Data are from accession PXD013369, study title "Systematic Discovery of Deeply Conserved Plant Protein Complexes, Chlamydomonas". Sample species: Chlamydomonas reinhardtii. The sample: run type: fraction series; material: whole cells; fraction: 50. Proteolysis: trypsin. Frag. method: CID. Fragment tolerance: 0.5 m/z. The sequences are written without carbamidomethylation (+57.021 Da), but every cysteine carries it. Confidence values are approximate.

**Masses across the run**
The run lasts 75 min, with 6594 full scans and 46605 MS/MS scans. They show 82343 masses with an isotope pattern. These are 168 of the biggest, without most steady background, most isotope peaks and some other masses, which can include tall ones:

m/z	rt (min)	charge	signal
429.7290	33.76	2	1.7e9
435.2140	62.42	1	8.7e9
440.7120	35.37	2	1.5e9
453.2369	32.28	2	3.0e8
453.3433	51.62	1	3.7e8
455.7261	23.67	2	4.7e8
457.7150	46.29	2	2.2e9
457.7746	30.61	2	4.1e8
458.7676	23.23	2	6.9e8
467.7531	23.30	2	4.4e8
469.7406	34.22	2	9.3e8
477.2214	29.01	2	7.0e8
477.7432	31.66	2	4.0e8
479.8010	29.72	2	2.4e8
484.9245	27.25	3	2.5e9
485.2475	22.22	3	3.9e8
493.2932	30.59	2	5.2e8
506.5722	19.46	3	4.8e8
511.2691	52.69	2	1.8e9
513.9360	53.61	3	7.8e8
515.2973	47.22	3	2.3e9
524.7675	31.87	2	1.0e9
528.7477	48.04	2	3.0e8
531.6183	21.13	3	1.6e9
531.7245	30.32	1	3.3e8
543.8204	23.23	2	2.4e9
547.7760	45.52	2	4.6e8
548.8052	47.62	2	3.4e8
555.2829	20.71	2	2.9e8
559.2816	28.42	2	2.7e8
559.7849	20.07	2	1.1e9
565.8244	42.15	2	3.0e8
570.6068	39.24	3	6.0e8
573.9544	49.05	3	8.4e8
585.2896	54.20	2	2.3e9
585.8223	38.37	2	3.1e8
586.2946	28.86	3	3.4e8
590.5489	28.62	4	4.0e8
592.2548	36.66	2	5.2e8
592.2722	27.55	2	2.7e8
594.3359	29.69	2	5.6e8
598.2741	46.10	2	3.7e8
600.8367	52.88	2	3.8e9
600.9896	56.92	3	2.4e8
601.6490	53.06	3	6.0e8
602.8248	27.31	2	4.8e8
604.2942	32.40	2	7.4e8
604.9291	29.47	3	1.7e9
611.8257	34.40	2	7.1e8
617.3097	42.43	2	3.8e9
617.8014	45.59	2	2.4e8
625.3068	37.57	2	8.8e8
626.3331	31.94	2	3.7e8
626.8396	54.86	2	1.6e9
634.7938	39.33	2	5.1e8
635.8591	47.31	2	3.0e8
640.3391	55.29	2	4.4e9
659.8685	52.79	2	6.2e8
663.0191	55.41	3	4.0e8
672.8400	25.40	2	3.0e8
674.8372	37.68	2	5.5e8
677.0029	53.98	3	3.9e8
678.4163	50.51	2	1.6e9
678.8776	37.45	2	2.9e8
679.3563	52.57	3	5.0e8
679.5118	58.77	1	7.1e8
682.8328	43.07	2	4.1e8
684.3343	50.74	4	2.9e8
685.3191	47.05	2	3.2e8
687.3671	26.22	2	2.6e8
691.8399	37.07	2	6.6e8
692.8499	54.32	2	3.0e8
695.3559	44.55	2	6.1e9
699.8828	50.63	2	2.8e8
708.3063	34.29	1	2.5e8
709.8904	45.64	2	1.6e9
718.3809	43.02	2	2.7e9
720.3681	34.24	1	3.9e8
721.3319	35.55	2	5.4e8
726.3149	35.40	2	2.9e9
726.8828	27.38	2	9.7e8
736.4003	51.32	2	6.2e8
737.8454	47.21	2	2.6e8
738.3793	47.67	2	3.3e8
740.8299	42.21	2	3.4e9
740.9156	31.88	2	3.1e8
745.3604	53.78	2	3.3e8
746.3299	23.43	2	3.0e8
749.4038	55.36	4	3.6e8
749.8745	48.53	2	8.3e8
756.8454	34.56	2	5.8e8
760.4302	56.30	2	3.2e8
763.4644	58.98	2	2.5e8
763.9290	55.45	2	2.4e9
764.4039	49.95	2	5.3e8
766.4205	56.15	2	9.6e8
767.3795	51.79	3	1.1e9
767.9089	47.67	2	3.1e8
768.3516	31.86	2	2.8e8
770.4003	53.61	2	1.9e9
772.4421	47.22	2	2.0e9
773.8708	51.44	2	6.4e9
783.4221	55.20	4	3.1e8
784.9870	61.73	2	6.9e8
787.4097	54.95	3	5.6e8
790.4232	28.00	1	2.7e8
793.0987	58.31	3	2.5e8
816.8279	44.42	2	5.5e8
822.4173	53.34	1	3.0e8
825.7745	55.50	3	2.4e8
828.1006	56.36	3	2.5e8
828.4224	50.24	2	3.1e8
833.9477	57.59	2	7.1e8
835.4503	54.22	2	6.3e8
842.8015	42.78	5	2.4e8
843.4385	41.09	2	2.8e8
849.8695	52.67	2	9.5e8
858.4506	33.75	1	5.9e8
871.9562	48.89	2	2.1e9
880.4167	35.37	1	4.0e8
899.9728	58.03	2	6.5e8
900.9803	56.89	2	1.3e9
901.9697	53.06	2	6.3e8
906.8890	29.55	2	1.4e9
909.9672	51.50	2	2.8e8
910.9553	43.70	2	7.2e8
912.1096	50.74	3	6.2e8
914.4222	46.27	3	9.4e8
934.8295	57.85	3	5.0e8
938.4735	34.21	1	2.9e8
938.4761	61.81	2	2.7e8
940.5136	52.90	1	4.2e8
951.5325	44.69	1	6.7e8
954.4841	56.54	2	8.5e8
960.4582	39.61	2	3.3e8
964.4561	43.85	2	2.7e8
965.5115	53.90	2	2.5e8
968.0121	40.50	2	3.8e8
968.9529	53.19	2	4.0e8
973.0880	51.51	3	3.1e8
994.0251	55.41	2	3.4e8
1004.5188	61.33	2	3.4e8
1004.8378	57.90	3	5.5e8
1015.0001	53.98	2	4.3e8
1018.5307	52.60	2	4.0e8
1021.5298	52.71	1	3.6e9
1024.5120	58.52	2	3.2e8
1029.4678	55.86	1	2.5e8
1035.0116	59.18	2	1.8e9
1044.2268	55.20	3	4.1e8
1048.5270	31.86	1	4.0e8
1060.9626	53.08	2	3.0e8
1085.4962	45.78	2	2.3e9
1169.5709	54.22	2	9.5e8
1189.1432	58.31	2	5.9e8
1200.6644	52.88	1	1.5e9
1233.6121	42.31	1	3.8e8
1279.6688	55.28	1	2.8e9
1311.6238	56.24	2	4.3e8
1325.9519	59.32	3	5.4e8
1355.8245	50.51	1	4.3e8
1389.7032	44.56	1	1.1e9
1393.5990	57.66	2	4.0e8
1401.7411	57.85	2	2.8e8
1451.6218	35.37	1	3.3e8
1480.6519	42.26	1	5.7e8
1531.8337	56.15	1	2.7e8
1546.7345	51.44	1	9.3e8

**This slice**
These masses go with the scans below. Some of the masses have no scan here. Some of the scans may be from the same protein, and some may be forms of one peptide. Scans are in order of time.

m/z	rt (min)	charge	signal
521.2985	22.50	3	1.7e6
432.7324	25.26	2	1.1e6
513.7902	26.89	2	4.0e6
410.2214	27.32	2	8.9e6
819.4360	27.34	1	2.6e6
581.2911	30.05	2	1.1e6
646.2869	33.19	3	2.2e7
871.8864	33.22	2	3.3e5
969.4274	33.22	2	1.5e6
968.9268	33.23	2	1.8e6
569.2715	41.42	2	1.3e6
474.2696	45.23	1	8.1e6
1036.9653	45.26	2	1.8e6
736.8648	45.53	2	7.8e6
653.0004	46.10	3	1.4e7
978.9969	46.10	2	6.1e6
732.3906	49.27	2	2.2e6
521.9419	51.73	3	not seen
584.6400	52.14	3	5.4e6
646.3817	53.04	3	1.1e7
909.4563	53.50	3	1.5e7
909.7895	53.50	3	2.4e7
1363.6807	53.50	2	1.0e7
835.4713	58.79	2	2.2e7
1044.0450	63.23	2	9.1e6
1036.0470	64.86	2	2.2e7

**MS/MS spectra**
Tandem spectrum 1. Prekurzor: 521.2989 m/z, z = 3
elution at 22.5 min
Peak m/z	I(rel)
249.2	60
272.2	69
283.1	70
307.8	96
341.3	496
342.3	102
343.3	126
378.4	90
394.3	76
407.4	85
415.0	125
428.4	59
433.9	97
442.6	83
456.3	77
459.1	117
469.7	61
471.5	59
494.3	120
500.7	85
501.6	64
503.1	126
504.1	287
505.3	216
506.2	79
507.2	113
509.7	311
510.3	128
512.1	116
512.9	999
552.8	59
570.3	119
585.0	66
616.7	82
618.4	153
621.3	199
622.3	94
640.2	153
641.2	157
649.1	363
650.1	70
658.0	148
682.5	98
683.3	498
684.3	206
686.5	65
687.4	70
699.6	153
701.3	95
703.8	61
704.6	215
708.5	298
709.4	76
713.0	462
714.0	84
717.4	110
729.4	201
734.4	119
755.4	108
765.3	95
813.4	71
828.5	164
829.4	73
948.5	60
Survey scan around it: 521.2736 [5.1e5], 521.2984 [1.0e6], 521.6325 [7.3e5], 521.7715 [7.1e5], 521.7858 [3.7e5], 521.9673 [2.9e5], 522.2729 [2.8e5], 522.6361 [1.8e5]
Assignments: 249.2: b2-17, 307.8: y5^2+, 343.3: y3-18, 394.3: b3, 415.0: y7^2+, 471.5: y8^2+, 507.2: b4, 552.8: b9^2+, 585.0: y10^2+, 621.3: b5, 622.3: b5 M+1, 649.1: y11^2+, 658.0: b11^2+, 699.6: b12-18^2+, 708.5: b12^2+, 713.0: y12^2+, 729.4: y6, 734.4: b6, 828.5: y7, 829.4: y7 M+1, 948.5: b8
Best hit: HQQLNIVDRPLTK
Confidence: 99%

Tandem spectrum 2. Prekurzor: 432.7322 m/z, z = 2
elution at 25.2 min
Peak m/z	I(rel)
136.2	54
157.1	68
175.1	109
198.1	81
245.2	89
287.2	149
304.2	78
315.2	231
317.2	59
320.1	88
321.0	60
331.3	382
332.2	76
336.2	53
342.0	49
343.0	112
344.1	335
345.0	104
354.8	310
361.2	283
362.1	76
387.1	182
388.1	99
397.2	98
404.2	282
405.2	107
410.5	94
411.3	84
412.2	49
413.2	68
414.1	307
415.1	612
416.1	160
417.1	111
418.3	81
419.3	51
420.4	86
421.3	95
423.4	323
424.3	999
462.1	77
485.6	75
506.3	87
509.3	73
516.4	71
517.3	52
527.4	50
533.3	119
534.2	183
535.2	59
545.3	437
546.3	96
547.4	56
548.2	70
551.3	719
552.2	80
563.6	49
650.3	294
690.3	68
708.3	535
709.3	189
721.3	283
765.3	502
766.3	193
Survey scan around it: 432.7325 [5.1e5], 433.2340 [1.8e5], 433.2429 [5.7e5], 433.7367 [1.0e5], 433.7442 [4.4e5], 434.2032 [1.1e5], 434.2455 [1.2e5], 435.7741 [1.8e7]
Assignments: 136.2: Y immonium, 175.1: y1, 320.1: b3, 331.3: y3, 354.8: y6^2+, 413.2: y4-17, 423.4: prec-18^2+, 506.3: a5, 534.2: b5, 535.2: b5 M+1, 545.3: y5, 546.3: y5 M+1, 708.3: y6, 709.3: y6 M+1, 765.3: y7, 766.3: y7 M+1
Best hit: VGYDVGVR
Confidence: 75%

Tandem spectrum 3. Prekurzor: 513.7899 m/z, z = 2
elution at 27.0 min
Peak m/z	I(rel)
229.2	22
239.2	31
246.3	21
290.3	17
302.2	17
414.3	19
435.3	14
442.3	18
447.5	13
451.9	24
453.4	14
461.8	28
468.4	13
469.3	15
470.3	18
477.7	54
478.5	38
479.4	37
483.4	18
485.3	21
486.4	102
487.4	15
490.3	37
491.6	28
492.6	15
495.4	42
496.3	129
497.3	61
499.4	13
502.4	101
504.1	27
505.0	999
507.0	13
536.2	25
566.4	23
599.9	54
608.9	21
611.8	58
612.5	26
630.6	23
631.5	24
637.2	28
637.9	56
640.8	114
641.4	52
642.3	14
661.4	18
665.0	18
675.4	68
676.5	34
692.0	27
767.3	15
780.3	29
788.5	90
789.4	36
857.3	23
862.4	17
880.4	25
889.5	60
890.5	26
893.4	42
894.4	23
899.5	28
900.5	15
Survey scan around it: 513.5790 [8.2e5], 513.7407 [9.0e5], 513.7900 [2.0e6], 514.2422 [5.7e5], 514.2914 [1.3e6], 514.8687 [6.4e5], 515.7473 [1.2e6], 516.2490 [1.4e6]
Assignments: 239.2: b2, 505.0: prec-18^2+, 675.4: y6, 676.5: y6 M+1, 788.5: y7, 789.4: y7 M+1, 880.4: b8, 889.5: y8, 890.5: y8 M+1
Best hit: HTLPNGFLK
Confidence: 95%

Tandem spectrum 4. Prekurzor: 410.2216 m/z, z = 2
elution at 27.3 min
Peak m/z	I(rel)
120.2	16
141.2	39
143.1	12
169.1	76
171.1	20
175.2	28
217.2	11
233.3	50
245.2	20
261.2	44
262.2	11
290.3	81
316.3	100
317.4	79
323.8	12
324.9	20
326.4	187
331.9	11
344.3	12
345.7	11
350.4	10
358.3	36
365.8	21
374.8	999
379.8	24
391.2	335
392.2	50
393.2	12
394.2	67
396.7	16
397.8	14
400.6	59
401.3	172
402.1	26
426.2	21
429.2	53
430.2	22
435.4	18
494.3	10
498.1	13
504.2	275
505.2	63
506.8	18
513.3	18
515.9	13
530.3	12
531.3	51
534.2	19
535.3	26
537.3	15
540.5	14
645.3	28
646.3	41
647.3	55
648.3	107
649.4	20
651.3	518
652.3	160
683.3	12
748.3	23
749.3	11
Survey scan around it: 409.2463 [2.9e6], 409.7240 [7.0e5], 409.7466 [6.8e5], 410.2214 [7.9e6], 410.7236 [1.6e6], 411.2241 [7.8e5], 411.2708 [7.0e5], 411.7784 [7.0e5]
Assignments: 141.2: a2, 169.1: b2, 175.2: y1, 290.3: y2, 316.3: b3, 326.4: y5^2+, 374.8: y6^2+, 391.2: y3, 392.2: y3 M+1, 401.3: prec-18^2+, 429.2: b4, 504.2: y4, 505.2: y4 M+1, 645.3: b6, 651.3: y5, 652.3: y5 M+1, 748.3: y6, 749.3: y6 M+1
Best hit: APFLTDR
Confidence: 99%

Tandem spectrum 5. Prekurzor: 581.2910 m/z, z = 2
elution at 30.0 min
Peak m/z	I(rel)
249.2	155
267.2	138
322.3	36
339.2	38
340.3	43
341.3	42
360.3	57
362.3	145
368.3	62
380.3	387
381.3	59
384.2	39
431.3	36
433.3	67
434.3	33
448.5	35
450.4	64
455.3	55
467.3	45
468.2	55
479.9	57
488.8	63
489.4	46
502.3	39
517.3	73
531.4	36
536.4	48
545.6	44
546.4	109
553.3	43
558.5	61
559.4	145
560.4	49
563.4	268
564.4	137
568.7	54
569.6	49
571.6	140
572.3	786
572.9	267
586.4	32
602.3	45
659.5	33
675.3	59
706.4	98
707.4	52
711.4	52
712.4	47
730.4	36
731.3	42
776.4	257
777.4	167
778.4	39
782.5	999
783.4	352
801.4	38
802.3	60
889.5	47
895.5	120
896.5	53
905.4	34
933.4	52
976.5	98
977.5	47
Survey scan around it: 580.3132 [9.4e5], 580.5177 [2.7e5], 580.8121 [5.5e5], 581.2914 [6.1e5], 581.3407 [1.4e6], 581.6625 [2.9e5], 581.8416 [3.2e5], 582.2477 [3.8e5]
Assignments: 368.3: b4-18, 433.3: y3, 546.4: y4, 572.3: prec-18^2+, 675.3: y5, 711.4: b7-18, 776.4: y6, 777.4: y6 M+1, 889.5: y7, 976.5: y8, 977.5: y8 M+1
Best hit: ANSITELEER
Confidence: 95%

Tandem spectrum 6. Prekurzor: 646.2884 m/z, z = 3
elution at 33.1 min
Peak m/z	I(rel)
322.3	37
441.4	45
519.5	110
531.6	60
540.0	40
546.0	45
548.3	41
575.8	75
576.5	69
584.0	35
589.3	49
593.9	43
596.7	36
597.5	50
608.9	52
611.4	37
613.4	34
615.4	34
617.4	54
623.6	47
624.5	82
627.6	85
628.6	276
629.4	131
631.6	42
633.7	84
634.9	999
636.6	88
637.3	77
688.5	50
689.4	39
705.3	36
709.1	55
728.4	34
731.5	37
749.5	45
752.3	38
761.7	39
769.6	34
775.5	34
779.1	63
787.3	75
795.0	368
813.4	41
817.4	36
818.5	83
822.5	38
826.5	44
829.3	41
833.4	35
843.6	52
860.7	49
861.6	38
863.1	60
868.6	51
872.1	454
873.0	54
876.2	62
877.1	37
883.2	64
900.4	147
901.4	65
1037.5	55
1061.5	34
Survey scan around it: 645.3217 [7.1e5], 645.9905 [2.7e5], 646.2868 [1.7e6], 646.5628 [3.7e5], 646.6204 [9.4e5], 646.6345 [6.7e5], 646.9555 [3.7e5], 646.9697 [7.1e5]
Assignments: 441.4: y3, 519.5: y8^2+ or b9^2+, 627.6: b11^2+ or y15^3+, 787.3: b7, 813.4: y6, 872.1: y14^2+, 900.4: y7 or b8
Best hit: GHGEYNEIHSEQDFFK
Confidence: 99%

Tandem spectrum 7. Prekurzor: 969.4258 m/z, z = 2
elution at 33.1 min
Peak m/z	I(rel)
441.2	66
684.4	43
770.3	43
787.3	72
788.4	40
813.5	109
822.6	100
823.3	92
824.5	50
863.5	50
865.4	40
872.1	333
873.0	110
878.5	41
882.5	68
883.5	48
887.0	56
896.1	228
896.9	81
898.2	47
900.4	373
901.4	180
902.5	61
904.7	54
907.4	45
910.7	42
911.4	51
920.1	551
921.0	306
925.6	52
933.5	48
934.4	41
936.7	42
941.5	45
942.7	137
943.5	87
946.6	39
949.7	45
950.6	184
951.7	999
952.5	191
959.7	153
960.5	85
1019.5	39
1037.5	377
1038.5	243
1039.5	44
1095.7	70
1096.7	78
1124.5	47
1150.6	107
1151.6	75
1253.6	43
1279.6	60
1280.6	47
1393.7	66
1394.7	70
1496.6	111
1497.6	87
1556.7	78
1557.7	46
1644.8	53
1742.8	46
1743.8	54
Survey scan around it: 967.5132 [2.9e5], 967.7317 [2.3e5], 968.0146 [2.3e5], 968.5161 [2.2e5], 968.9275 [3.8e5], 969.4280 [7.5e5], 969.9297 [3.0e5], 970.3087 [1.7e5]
Assignments: 441.2: y3, 684.4: y5, 770.3: b7-17, 787.3: b7, 788.4: b7 M+1, 813.5: y6, 822.6: b14^2+, 872.1: y14^2+, 896.1: b15^2+, 900.4: y7 or b8, 959.7: prec-18^2+, 1037.5: y8, 1038.5: y8 M+1, 1124.5: b10, 1150.6: y9, 1151.6: y9 M+1, 1253.6: b11, 1279.6: y10, 1280.6: y10 M+1, 1393.7: y11, 1394.7: y11 M+1, 1496.6: b13, 1497.6: b13 M+1, 1556.7: y12, 1557.7: y12 M+1, 1742.8: y14, 1743.8: y14 M+1
Best hit: GHGEYNEIHSEQDFFK selected as M+1
Confidence: 80%
Close rivals: GHGEYN(+0.98)EIHSEQDFFK [15%]
A deamidated peptide is hard to tell from a heavier isotope of the unmodified one.

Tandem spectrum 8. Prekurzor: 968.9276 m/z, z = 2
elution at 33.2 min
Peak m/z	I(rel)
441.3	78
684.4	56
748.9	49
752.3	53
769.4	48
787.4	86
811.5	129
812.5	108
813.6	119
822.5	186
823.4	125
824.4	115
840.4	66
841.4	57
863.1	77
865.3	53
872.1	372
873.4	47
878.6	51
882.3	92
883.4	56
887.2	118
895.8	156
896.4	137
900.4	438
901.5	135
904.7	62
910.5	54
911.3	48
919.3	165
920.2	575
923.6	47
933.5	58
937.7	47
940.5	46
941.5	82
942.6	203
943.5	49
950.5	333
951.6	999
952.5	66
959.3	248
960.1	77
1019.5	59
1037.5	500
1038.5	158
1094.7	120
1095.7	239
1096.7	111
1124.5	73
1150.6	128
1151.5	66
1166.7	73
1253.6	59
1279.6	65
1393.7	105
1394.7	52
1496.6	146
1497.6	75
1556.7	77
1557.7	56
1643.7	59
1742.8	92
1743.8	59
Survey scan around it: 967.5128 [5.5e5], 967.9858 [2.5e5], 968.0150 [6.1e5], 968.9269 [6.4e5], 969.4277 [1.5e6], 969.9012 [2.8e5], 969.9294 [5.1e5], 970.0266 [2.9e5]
Same neutral mass as scan 6, in a different charge state and at about the same time. Shared peaks include that scan's b7, y3, y6 and y14^2+.
Assignments: 441.3: y3, 684.4: y5, 748.9: b13^2+, 769.4: b7-18, 787.4: b7, 813.6: y6, 822.5: b14^2+, 872.1: y14^2+, 882.3: b8-18, 895.8: b15^2+, 900.4: y7 or b8, 940.5: y15^2+, 1037.5: y8, 1038.5: y8 M+1, 1124.5: b10, 1150.6: y9, 1151.5: y9 M+1, 1253.6: b11, 1279.6: y10, 1393.7: y11, 1394.7: y11 M+1, 1496.6: b13, 1497.6: b13 M+1, 1556.7: y12, 1557.7: y12 M+1, 1643.7: b14, 1742.8: y14, 1743.8: y14 M+1
Best hit: GHGEYNEIHSEQDFFK
Confidence: 99%

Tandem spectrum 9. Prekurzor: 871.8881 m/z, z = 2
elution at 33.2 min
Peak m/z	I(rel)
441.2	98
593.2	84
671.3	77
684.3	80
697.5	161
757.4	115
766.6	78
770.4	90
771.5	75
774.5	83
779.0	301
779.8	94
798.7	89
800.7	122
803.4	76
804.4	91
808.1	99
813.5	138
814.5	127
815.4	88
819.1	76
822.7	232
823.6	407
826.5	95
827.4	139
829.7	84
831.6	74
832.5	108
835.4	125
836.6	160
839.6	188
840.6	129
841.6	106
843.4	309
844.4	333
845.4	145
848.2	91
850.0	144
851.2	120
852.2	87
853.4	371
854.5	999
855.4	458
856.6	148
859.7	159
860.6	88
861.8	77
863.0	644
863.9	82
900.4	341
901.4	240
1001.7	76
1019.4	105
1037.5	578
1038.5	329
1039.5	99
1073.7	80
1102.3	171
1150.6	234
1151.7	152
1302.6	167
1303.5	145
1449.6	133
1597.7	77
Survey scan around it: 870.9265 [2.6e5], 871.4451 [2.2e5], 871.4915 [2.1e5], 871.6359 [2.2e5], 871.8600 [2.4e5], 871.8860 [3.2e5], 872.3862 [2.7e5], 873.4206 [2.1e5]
Against scan 8, this peptide measures about 194.08 Da lighter. The two peak together, so the shorter may have broken off the longer in the ion source. Shared peaks include scan 8's y3, y5, y6, y8 and y9. Shifted by that mass: scan 8's b7 to 593.2 (b5 here), b13 to 1302.6 (b11 here), b14 to 1449.6 (b12 here).
Assignments: 441.2: y3, 593.2: b5, 684.3: y5, 697.5: y11^2+, 779.0: y12^2+, 813.5: y6, 843.4: b7, 863.0: prec-18^2+, 900.4: y7, 901.4: y7 M+1, 1037.5: y8, 1038.5: y8 M+1, 1150.6: y9, 1151.7: y9 M+1, 1302.6: b11, 1303.5: b11 M+1, 1449.6: b12
Best hit: GEYNEIHSEQDFFK
Confidence: 99%

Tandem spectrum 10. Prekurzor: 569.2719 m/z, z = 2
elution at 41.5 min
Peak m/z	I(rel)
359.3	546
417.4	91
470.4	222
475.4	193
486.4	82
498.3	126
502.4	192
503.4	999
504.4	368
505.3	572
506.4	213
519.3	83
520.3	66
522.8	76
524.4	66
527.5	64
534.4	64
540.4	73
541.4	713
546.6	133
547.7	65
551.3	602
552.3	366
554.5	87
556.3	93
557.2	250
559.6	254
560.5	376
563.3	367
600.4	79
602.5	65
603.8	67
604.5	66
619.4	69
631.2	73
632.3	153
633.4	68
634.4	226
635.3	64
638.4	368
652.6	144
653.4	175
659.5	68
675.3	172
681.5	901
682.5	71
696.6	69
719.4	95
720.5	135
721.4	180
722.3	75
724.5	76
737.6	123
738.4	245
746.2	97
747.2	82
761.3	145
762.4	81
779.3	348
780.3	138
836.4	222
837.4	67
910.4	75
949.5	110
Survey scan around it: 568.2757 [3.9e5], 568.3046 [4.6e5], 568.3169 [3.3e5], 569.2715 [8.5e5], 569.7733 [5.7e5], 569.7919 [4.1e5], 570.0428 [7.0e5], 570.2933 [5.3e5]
Assignments: 359.3: y3, 417.4: b4, 475.4: y9^2+, 506.4: y4, 557.2: b6-18, 560.5: prec-18^2+, 563.3: y5, 632.3: b7, 633.4: b7 M+1, 634.4: y6, 635.3: y6 M+1, 721.4: y7, 722.3: y7 M+1, 761.3: b8-18, 762.4: b8-18 M+1, 779.3: b8, 780.3: b8 M+1, 836.4: y8, 837.4: y8 M+1, 949.5: y9
Best hit: GMLDSAGFPSR
Confidence: 99%

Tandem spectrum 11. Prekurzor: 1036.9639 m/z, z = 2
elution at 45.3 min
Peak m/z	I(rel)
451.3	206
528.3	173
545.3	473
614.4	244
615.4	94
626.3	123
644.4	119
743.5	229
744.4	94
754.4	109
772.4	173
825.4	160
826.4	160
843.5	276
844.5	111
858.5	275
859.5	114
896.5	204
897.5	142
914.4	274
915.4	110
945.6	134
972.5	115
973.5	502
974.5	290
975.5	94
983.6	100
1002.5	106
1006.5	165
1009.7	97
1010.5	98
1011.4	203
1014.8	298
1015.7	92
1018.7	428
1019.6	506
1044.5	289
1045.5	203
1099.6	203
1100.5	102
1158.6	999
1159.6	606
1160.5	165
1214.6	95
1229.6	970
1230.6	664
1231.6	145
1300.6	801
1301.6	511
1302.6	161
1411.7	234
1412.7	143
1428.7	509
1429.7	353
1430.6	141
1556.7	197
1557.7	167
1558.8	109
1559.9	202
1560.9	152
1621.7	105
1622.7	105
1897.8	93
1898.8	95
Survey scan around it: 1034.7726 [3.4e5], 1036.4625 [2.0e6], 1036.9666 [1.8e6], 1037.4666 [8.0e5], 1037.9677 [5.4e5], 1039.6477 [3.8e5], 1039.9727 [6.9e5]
Assignments: 451.3: y3, 614.4: y4, 626.3: b6-18, 644.4: b6, 743.5: y5, 754.4: b7-18, 772.4: b7, 825.4: b8-18, 826.4: b8-17, 843.5: b8, 844.5: b8 M+1, 858.5: y6, 859.5: y6 M+1, 896.5: b9-18, 897.5: b9-18 M+1, 914.4: b9, 915.4: b9 M+1, 973.5: y7, 974.5: y7 M+1, 1010.5: b10-18, 1011.4: b10-17, 1044.5: y8, 1045.5: y8 M+1, 1099.6: b11, 1100.5: b11 M+1, 1158.6: y9, 1159.6: y9 M+1, 1214.6: b12, 1229.6: y10, 1230.6: y10 M+1, 1300.6: y11, 1301.6: y11 M+1, 1411.7: y12-17, 1412.7: y12-17 M+1, 1428.7: y12, 1429.7: y12 M+1, 1556.7: y13, 1557.7: y13 M+1, 1621.7: b15, 1622.7: b15 M+1, 1897.8: b17, 1898.8: b17 M+1
Best hit: TADDLQQAANADDEYYIR selected as M+1
Confidence: 99%

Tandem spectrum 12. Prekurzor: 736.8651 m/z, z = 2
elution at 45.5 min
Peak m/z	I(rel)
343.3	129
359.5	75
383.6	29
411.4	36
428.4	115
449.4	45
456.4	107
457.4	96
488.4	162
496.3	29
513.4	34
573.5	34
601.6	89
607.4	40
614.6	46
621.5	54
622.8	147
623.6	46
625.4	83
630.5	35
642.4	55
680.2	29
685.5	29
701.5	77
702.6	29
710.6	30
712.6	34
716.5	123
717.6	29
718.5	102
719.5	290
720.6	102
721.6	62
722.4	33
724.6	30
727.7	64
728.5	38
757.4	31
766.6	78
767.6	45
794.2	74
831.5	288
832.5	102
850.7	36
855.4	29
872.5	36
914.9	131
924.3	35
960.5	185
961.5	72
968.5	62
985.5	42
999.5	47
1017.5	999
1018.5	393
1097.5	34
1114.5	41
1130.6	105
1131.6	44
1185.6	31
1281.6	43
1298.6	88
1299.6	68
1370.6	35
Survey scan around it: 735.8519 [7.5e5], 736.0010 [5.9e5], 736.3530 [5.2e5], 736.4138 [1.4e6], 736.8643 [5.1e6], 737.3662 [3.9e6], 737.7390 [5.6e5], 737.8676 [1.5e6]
Assignments: 343.3: b3, 359.5: y3, 428.4: a4, 456.4: b4, 488.4: y4, 496.3: b5-17, 513.4: b5, 601.6: y5, 622.8: y11^2+, 625.4: b6-17, 642.4: b6, 716.5: y6, 717.6: y6 M+1, 757.4: b7, 831.5: y7, 832.5: y7 M+1, 855.4: b8-17, 872.5: b8, 960.5: y8, 961.5: y8 M+1, 968.5: b9-17, 985.5: b9, 999.5: y9-18, 1017.5: y9, 1018.5: y9 M+1, 1097.5: b10-17, 1114.5: b10, 1130.6: y10, 1131.6: y10 M+1, 1185.6: b11, 1281.6: b12-17, 1298.6: b12, 1299.6: b12 M+1
Best hit: LDNLGEDDIEAIR
Confidence: 99%

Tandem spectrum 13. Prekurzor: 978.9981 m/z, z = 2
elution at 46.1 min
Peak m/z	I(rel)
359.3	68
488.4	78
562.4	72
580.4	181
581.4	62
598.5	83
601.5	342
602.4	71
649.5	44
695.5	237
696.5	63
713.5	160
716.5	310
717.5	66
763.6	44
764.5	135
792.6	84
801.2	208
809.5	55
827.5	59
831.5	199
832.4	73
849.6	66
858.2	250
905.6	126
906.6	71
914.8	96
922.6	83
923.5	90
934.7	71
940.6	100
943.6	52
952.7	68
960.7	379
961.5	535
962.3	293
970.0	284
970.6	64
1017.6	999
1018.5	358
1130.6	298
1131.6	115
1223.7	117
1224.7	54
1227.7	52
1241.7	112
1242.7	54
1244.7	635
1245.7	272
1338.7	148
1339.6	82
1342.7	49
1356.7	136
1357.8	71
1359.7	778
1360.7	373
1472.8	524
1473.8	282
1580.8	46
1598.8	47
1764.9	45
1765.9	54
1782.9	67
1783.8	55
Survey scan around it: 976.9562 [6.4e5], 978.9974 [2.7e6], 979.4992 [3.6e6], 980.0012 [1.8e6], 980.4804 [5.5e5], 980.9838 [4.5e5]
Compared with scan 12, this peptide measures about 484.27 Da heavier. Shared peaks include scan 12's y3, y4, y5, y6, y7, y8, y9 and y10. Shifted by that mass: scan 12's b3 to 827.5 (b7 here), b4 to 940.6 (b8 here), b7 to 1241.7 (b11 here), b8 to 1356.7 (b12 here), b10 to 1598.8 (b14 here).
Assignments: 359.3: y3, 488.4: y4, 580.4: b5-18, 598.5: b5, 601.5: y5, 602.4: y5 M+1, 695.5: b6-18, 713.5: b6, 716.5: y6, 717.5: y6 M+1, 801.2: y14^2+, 809.5: b7-18, 827.5: b7, 831.5: y7, 832.4: y7 M+1, 858.2: y15^2+, 905.6: y16-18^2+, 914.8: y16^2+, 922.6: b8-18, 923.5: b8-17, 940.6: b8, 943.6: y8-17, 960.7: y8, 970.0: prec-18^2+, 1017.6: y9, 1018.5: y9 M+1, 1130.6: y10, 1131.6: y10 M+1, 1223.7: b11-18, 1227.7: y11-17, 1241.7: b11, 1242.7: b11 M+1, 1244.7: y11, 1245.7: y11 M+1, 1338.7: b12-18, 1342.7: y12-17, 1356.7: b12, 1357.8: b12 M+1, 1359.7: y12, 1360.7: y12 M+1, 1472.8: y13, 1473.8: y13 M+1, 1580.8: b14-18, 1598.8: b14, 1764.9: b16-18, 1765.9: b16-17, 1782.9: b16, 1783.8: b16 M+1
Best hit: ELNKLDNLGEDDIEAIR
Confidence: 99%

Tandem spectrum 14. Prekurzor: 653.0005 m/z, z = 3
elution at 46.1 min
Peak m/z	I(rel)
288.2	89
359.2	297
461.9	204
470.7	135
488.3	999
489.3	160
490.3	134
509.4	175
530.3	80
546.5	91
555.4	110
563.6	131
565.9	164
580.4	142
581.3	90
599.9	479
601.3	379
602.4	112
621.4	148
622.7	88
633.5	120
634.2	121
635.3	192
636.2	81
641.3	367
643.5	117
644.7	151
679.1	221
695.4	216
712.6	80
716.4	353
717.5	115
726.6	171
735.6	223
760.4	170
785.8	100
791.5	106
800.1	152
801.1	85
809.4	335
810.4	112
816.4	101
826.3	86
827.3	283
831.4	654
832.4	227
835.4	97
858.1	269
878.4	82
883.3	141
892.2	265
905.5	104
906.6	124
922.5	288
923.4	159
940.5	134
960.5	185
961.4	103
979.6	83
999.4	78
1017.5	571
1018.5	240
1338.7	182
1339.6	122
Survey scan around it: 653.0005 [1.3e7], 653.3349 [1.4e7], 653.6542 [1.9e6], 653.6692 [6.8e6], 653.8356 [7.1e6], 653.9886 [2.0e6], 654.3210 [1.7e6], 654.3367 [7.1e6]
The same neutral mass as scan 13, at another charge and at about the same time. Shared peaks include that scan's y3, y4, y5, y6, y7, y8, y9 and y15^2+.
Assignments: 288.2: y2, 359.2: y3, 461.9: b8-18^2+, 470.7: b8^2+, 488.3: y4, 489.3: y4 M+1, 509.4: y9^2+, 565.9: y10^2+, 580.4: b5-18, 601.3: y5, 602.4: y5 M+1, 621.4: b11^2+, 622.7: y11^2+, 679.1: b12^2+, 695.4: b6-18, 716.4: y6, 717.5: y6 M+1, 726.6: b13-18^2+, 735.6: b13^2+, 800.1: b14^2+, 809.4: b7-18, 831.4: y7, 832.4: y7 M+1, 835.4: b15^2+, 858.1: y15^2+, 892.2: b16^2+, 922.5: b8-18, 923.4: b8-18 M+1, 940.5: b8, 960.5: y8, 961.4: y8 M+1, 979.6: b9-18, 999.4: y9-18, 1017.5: y9, 1018.5: y9 M+1, 1338.7: b12-18, 1339.6: b12-18 M+1
Best hit: ELNKLDNLGEDDIEAIR
Confidence: 99%

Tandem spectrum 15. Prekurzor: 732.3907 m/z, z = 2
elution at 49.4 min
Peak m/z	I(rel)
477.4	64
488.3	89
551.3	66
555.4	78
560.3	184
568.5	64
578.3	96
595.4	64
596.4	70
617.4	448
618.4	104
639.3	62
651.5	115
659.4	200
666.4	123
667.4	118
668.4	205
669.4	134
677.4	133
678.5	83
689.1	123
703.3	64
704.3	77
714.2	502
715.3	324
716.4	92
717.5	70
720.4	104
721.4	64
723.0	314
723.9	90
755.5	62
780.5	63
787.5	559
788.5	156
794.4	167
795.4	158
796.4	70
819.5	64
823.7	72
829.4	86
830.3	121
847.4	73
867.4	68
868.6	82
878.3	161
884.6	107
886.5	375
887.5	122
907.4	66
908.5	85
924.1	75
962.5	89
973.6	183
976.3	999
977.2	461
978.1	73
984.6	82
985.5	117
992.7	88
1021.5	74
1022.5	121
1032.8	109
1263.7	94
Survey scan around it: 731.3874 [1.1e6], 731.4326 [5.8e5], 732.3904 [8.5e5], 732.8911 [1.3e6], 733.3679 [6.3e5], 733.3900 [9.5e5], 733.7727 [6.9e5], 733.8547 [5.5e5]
Assignments: 560.3: b5-18, 578.3: b5, 617.4: y6, 618.4: y6 M+1, 659.4: b6-18, 677.4: b6, 723.0: prec-18^2+, 787.5: y8, 788.5: y8 M+1, 819.5: a8, 829.4: b8-18, 847.4: b8, 868.6: y9-18, 886.5: y9, 887.5: y9 M+1, 962.5: b9, 985.5: y10, 1263.7: y12
Best hit: TVDYVVGLDQLGGK
Confidence: 90%

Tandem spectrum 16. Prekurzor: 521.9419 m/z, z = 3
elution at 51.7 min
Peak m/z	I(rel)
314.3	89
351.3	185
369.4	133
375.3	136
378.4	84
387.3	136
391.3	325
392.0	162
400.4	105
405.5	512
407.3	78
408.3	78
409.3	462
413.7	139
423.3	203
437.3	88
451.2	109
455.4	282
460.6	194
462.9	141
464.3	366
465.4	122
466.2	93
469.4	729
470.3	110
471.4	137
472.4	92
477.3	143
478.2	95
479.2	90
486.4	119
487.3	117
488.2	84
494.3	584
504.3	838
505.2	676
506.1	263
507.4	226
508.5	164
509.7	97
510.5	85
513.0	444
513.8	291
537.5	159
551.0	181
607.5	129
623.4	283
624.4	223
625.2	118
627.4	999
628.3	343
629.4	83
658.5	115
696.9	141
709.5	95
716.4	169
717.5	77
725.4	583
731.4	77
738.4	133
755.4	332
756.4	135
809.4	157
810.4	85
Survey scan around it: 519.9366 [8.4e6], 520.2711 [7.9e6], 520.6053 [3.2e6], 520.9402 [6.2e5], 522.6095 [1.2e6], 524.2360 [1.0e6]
Assignments: 351.3: y3, 378.4: y6^2+, 405.5: b7^2+, 437.3: b4-18, 464.3: y4, 465.4: y4 M+1, 469.4: b8^2+, 471.4: y7^2+, 551.0: b9^2+, 607.5: b10^2+, 623.4: b6, 627.4: y5, 628.3: y5 M+1, 755.4: y6, 756.4: y6 M+1, 809.4: b7, 810.4: b7 M+1
Best hit: FIHGPAWQYLFGK
Confidence: 99%

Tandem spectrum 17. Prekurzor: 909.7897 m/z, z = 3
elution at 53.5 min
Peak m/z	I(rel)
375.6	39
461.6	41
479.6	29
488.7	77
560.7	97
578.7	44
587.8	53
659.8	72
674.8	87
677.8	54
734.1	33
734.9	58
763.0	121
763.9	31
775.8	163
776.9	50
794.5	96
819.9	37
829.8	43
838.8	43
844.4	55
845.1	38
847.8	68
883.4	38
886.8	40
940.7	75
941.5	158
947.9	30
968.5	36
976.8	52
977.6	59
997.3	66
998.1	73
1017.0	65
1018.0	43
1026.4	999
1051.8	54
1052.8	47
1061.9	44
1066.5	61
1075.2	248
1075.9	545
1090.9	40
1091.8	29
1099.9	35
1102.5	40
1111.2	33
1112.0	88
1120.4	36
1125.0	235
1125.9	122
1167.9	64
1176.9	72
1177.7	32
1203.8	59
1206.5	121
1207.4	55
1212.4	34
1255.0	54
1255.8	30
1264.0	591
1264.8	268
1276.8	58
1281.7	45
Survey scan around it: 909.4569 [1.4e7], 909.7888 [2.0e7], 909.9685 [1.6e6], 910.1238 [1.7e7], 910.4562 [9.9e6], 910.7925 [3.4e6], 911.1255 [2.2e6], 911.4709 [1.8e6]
Against scan 15, this peptide measures about 1263.58 Da heavier. The peaks in common include that scan's b5, b6 and b8.
Assignments: 375.6: y3, 479.6: b4, 488.7: y4, 560.7: b5-18, 578.7: b5, 587.8: y5, 674.8: y6, 677.8: b6, 775.8: y7, 776.9: y7 M+1, 829.8: b8-18, 847.8: b8, 886.8: y8-18, 1026.4: y19^2+, 1051.8: y9, 1075.9: y20^2+, 1112.0: b21-18^2+, 1264.0: y23^2+ or y11-18
Best hit: TVDYVVGLDQ(+0.98)LGGKDDFETSVLAER
Confidence: 55%
Close rivals: TVDYVVGLDQLGGKDDFETSVLAER selected as M+1 [35%]
A deamidated peptide is hard to tell from a heavier isotope of the unmodified one.

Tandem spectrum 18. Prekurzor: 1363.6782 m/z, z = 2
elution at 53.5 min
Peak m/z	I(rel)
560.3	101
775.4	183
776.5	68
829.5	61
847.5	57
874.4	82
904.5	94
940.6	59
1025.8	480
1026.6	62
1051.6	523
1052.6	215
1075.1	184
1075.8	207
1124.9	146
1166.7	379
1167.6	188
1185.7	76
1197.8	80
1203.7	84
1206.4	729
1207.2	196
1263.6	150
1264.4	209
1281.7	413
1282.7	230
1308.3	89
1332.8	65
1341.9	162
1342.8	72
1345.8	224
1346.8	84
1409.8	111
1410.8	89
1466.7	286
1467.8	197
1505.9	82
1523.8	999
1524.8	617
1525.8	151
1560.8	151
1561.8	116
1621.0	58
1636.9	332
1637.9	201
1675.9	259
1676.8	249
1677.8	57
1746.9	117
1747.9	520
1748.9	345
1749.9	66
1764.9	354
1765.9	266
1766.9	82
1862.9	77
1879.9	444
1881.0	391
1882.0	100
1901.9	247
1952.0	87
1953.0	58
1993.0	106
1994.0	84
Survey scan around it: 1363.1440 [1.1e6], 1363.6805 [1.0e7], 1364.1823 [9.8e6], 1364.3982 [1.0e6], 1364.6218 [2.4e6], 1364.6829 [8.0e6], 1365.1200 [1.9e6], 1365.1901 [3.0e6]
Assignments: 560.3: b5-18, 775.4: y7, 776.5: y7 M+1, 829.5: b8-18, 847.5: b8, 904.5: y8, 940.6: y17^2+, 1025.8: y19^2+, 1051.6: y9, 1052.6: y9 M+1, 1075.1: y20^2+, 1124.9: y21^2+, 1166.7: y10, 1167.6: y10 M+1, 1185.7: b11-18, 1203.7: b11, 1206.4: y22^2+, 1263.6: y11-18 or y23^2+, 1281.7: y11, 1282.7: y11 M+1, 1409.8: y12, 1410.8: y12 M+1, 1466.7: y13, 1467.8: y13 M+1, 1505.9: y14-18, 1523.8: y14, 1524.8: y14 M+1, 1560.8: b15, 1561.8: b15 M+1, 1636.9: y15, 1637.9: y15 M+1, 1675.9: b16, 1676.8: b16 M+1, 1746.9: y16-18, 1747.9: y16-17, 1748.9: y16-17 M+1, 1764.9: y16, 1765.9: y16 M+1, 1862.9: y17-17, 1879.9: y17, 1881.0: y17 M+1, 1952.0: b18, 1953.0: b18 M+1, 1993.0: y18, 1994.0: y18 M+1
Best hit: TVDYVVGLDQLGGKDDFETSVLAER
Confidence: 99%

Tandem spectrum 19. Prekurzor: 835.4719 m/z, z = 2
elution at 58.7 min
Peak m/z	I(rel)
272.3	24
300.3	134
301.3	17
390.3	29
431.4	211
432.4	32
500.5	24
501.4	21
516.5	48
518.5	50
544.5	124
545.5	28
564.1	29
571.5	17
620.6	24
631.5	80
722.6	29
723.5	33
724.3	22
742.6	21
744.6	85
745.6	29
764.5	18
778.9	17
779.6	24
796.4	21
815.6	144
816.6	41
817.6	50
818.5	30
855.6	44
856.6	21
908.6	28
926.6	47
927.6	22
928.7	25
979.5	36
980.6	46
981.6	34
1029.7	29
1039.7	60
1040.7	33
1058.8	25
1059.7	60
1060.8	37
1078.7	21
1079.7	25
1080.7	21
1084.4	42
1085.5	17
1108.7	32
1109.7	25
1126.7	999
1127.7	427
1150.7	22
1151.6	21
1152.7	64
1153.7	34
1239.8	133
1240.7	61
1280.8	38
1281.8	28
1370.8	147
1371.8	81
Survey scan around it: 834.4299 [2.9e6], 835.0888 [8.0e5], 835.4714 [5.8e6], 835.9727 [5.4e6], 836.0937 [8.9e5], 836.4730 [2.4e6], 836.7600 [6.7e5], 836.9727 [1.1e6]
Assignments: 272.3: a2, 300.3: b2, 390.3: y3, 431.4: b3, 432.4: b3 M+1, 516.5: a4, 518.5: y4, 544.5: b4, 545.5: b4 M+1, 564.1: y10^2+, 620.6: y11^2+, 631.5: y5, 742.6: b6, 744.6: y6, 745.6: y6 M+1, 815.6: y7, 816.6: y7 M+1, 855.6: b7, 856.6: b7 M+1, 908.6: b8-18, 926.6: b8, 927.6: b8 M+1, 928.7: y8, 1029.7: y9, 1039.7: b9, 1040.7: b9 M+1, 1108.7: y10-18, 1126.7: y10, 1127.7: y10 M+1, 1152.7: b10, 1153.7: b10 M+1, 1239.8: y11, 1240.7: y11 M+1, 1280.8: b11, 1281.8: b11 M+1, 1370.8: y12, 1371.8: y12 M+1
Best hit: IWMLPTLALIQNEK
Confidence: 99%

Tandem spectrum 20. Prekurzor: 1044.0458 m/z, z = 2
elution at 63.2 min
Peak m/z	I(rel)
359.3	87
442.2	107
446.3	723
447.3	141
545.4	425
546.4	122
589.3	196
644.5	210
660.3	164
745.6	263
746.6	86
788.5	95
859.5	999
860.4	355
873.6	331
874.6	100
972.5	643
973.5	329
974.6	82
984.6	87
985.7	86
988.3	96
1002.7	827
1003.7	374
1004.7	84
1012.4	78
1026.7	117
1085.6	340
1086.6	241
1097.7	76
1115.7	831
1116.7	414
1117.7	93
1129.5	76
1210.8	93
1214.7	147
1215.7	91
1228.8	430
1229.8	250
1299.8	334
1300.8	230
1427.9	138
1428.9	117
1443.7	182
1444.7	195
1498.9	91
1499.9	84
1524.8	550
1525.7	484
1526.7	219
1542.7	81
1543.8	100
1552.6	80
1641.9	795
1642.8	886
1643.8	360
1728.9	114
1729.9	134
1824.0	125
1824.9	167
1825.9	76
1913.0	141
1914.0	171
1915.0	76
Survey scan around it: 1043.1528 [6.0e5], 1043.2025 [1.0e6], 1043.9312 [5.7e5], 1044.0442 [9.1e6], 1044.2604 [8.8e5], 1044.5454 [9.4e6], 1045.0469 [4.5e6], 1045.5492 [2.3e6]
Assignments: 359.3: y3, 442.2: b4, 446.3: y4, 447.3: y4 M+1, 545.4: y5, 546.4: y5 M+1, 589.3: b5, 644.5: y6, 660.3: b6, 745.6: y7, 746.6: y7 M+1, 788.5: b7, 859.5: b8, 860.4: b8 M+1, 873.6: y8, 874.6: y8 M+1, 972.5: b9, 973.5: b9 M+1, 984.6: y9-18, 1002.7: y9, 1003.7: y9 M+1, 1085.6: b10, 1086.6: b10 M+1, 1097.7: y10-18, 1115.7: y10, 1116.7: y10 M+1, 1210.8: y11-18, 1214.7: b11, 1215.7: b11 M+1, 1228.8: y11, 1229.8: y11 M+1, 1299.8: y12, 1300.8: y12 M+1, 1427.9: y13, 1428.9: y13 M+1, 1443.7: b13, 1444.7: b13 M+1, 1498.9: y14, 1499.9: y14 M+1, 1524.8: b14-18, 1525.7: b14-18 M+1, 1542.7: b14, 1641.9: b15, 1642.8: b15 M+1, 1728.9: b16, 1729.9: b16 M+1, 1824.0: b17-18, 1824.9: b17-17, 1825.9: b17-17 M+1, 1913.0: b18, 1914.0: b18 M+1
Best hit: (+42.01)-AQEAM(+15.99)AQAIIEQTVVSLAR
Confidence: 99%

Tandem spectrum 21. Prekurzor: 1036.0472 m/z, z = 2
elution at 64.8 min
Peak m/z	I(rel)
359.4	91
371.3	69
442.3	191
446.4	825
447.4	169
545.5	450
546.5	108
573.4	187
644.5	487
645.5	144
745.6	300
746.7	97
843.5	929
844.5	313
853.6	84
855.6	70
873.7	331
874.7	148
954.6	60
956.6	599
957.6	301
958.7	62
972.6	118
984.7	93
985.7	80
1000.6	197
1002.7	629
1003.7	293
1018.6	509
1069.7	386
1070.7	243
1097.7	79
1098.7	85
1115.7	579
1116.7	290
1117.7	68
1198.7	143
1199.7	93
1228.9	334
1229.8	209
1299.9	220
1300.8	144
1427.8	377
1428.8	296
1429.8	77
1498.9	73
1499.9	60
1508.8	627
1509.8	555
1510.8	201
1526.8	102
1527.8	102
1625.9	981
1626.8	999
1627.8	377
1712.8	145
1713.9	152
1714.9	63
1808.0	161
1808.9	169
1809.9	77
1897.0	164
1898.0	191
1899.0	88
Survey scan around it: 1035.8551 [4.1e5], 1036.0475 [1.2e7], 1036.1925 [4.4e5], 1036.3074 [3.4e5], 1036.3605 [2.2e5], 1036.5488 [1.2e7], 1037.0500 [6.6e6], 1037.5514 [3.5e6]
Compared with scan 20, the neutral mass is about 16.00 Da lighter. Shared peaks include scan 20's y5, y6, y7, y8, y9, y10, y11 and y12. Shifted by that mass: that scan's b5 to 573.4, b8 to 843.5, b9 to 956.6, b10 to 1069.7, b11 to 1198.7.
Assignments: 359.4: y3, 371.3: b3, 442.3: b4, 446.4: y4, 447.4: y4 M+1, 545.5: y5, 546.5: y5 M+1, 573.4: b5, 644.5: y6, 645.5: y6 M+1, 745.6: y7, 746.7: y7 M+1, 843.5: b8, 844.5: b8 M+1, 855.6: y8-18, 873.7: y8, 874.7: y8 M+1, 956.6: b9, 957.6: b9 M+1, 984.7: y9-18, 1002.7: y9, 1003.7: y9 M+1, 1069.7: b10, 1070.7: b10 M+1, 1097.7: y10-18, 1098.7: y10-17, 1115.7: y10, 1116.7: y10 M+1, 1198.7: b11, 1199.7: b11 M+1, 1228.9: y11, 1229.8: y11 M+1, 1299.9: y12, 1300.8: y12 M+1, 1427.8: b13 or y13, 1508.8: b14-18, 1509.8: b14-18 M+1, 1526.8: b14, 1527.8: b14 M+1, 1625.9: b15, 1626.8: b15 M+1, 1712.8: b16, 1713.9: b16 M+1, 1808.0: b17-18, 1808.9: b17-18 M+1, 1897.0: b18, 1898.0: b18 M+1
Best hit: (+42.01)-AQEAMAQAIIEQTVVSLAR
Confidence: 99%

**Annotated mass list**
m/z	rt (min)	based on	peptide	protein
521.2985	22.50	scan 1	HQQLNIVDRPLTK	Trafficking protein particle complex subunit (A0A2K3DVF7)
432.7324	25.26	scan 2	VGYDVGVR (uncertain)	Trafficking protein particle complex subunit (A0A2K3DVF7), if the peptide is right
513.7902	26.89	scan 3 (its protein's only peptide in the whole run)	HTLPNGFLK	Uncharacterized protein (A8J2G4) (rests on one peptide)
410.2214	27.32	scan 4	APFLTDR	Thioredoxin domain-containing protein (A8HMA7)
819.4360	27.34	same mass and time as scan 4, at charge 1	APFLTDR	Thioredoxin domain-containing protein (A8HMA7)
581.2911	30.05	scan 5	ANSITELEER	Trafficking protein particle complex subunit (A0A2K3DVF7)
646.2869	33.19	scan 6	GHGEYNEIHSEQDFFK	Thioredoxin domain-containing protein (A8HMA7)
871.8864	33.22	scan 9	GEYNEIHSEQDFFK	Thioredoxin domain-containing protein (A8HMA7)
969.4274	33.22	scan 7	GHGEYNEIHSEQDFFK selected as M+1 (uncertain)	Thioredoxin domain-containing protein (A8HMA7)
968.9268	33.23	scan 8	GHGEYNEIHSEQDFFK	Thioredoxin domain-containing protein (A8HMA7)
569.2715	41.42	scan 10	GMLDSAGFPSR	Trafficking protein particle complex subunit (A0A2K3DVF7)
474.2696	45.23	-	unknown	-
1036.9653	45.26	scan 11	TADDLQQAANADDEYYIR selected as M+1	Trafficking protein particle complex subunit (A0A2K3DVF7)
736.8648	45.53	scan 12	LDNLGEDDIEAIR	Thioredoxin domain-containing protein (A8HMA7)
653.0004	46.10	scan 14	ELNKLDNLGEDDIEAIR	Thioredoxin domain-containing protein (A8HMA7)
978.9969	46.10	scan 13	ELNKLDNLGEDDIEAIR	Thioredoxin domain-containing protein (A8HMA7)
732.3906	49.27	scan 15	TVDYVVGLDQLGGK	Thioredoxin domain-containing protein (A8HMA7)
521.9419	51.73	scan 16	FIHGPAWQYLFGK	Trafficking protein particle complex subunit (A0A2K3DVF7)
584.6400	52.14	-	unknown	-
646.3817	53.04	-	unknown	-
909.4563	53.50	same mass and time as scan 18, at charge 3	TVDYVVGLDQLGGKDDFETSVLAER	Thioredoxin domain-containing protein (A8HMA7)
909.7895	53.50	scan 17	TVDYVVGLDQ(+0.98)LGGKDDFETSVLAER (uncertain)	Thioredoxin domain-containing protein (A8HMA7)
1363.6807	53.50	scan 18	TVDYVVGLDQLGGKDDFETSVLAER	Thioredoxin domain-containing protein (A8HMA7)
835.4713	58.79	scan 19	IWMLPTLALIQNEK	Thioredoxin domain-containing protein (A8HMA7)
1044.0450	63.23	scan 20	(+42.01)-AQEAM(+15.99)AQAIIEQTVVSLAR	Thioredoxin domain-containing protein (A8HMA7)
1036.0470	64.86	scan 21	(+42.01)-AQEAMAQAIIEQTVVSLAR	Thioredoxin domain-containing protein (A8HMA7)

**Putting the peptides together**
- Scans 1, 5, 10, 11 and 16: 5 peptides of Trafficking protein particle complex subunit (CHLRE_03g146467v5, A0A2K3DVF7). These scans cover residues 6-18, 46-55, 90-120 and 151-161 of its 200 residues. Scan 2 may belong here too.
- Scans 4, 6, 7, 8, 9, 12, 13, 14, 15, 17, 18, 19, 20 and 21: 9 peptides of Thioredoxin domain-containing protein (CHLRE_01g037800v5, A8HMA7). These scans cover residues 2-20, 29-45, 66-81, 127-133 and 136-174 of its 220 residues.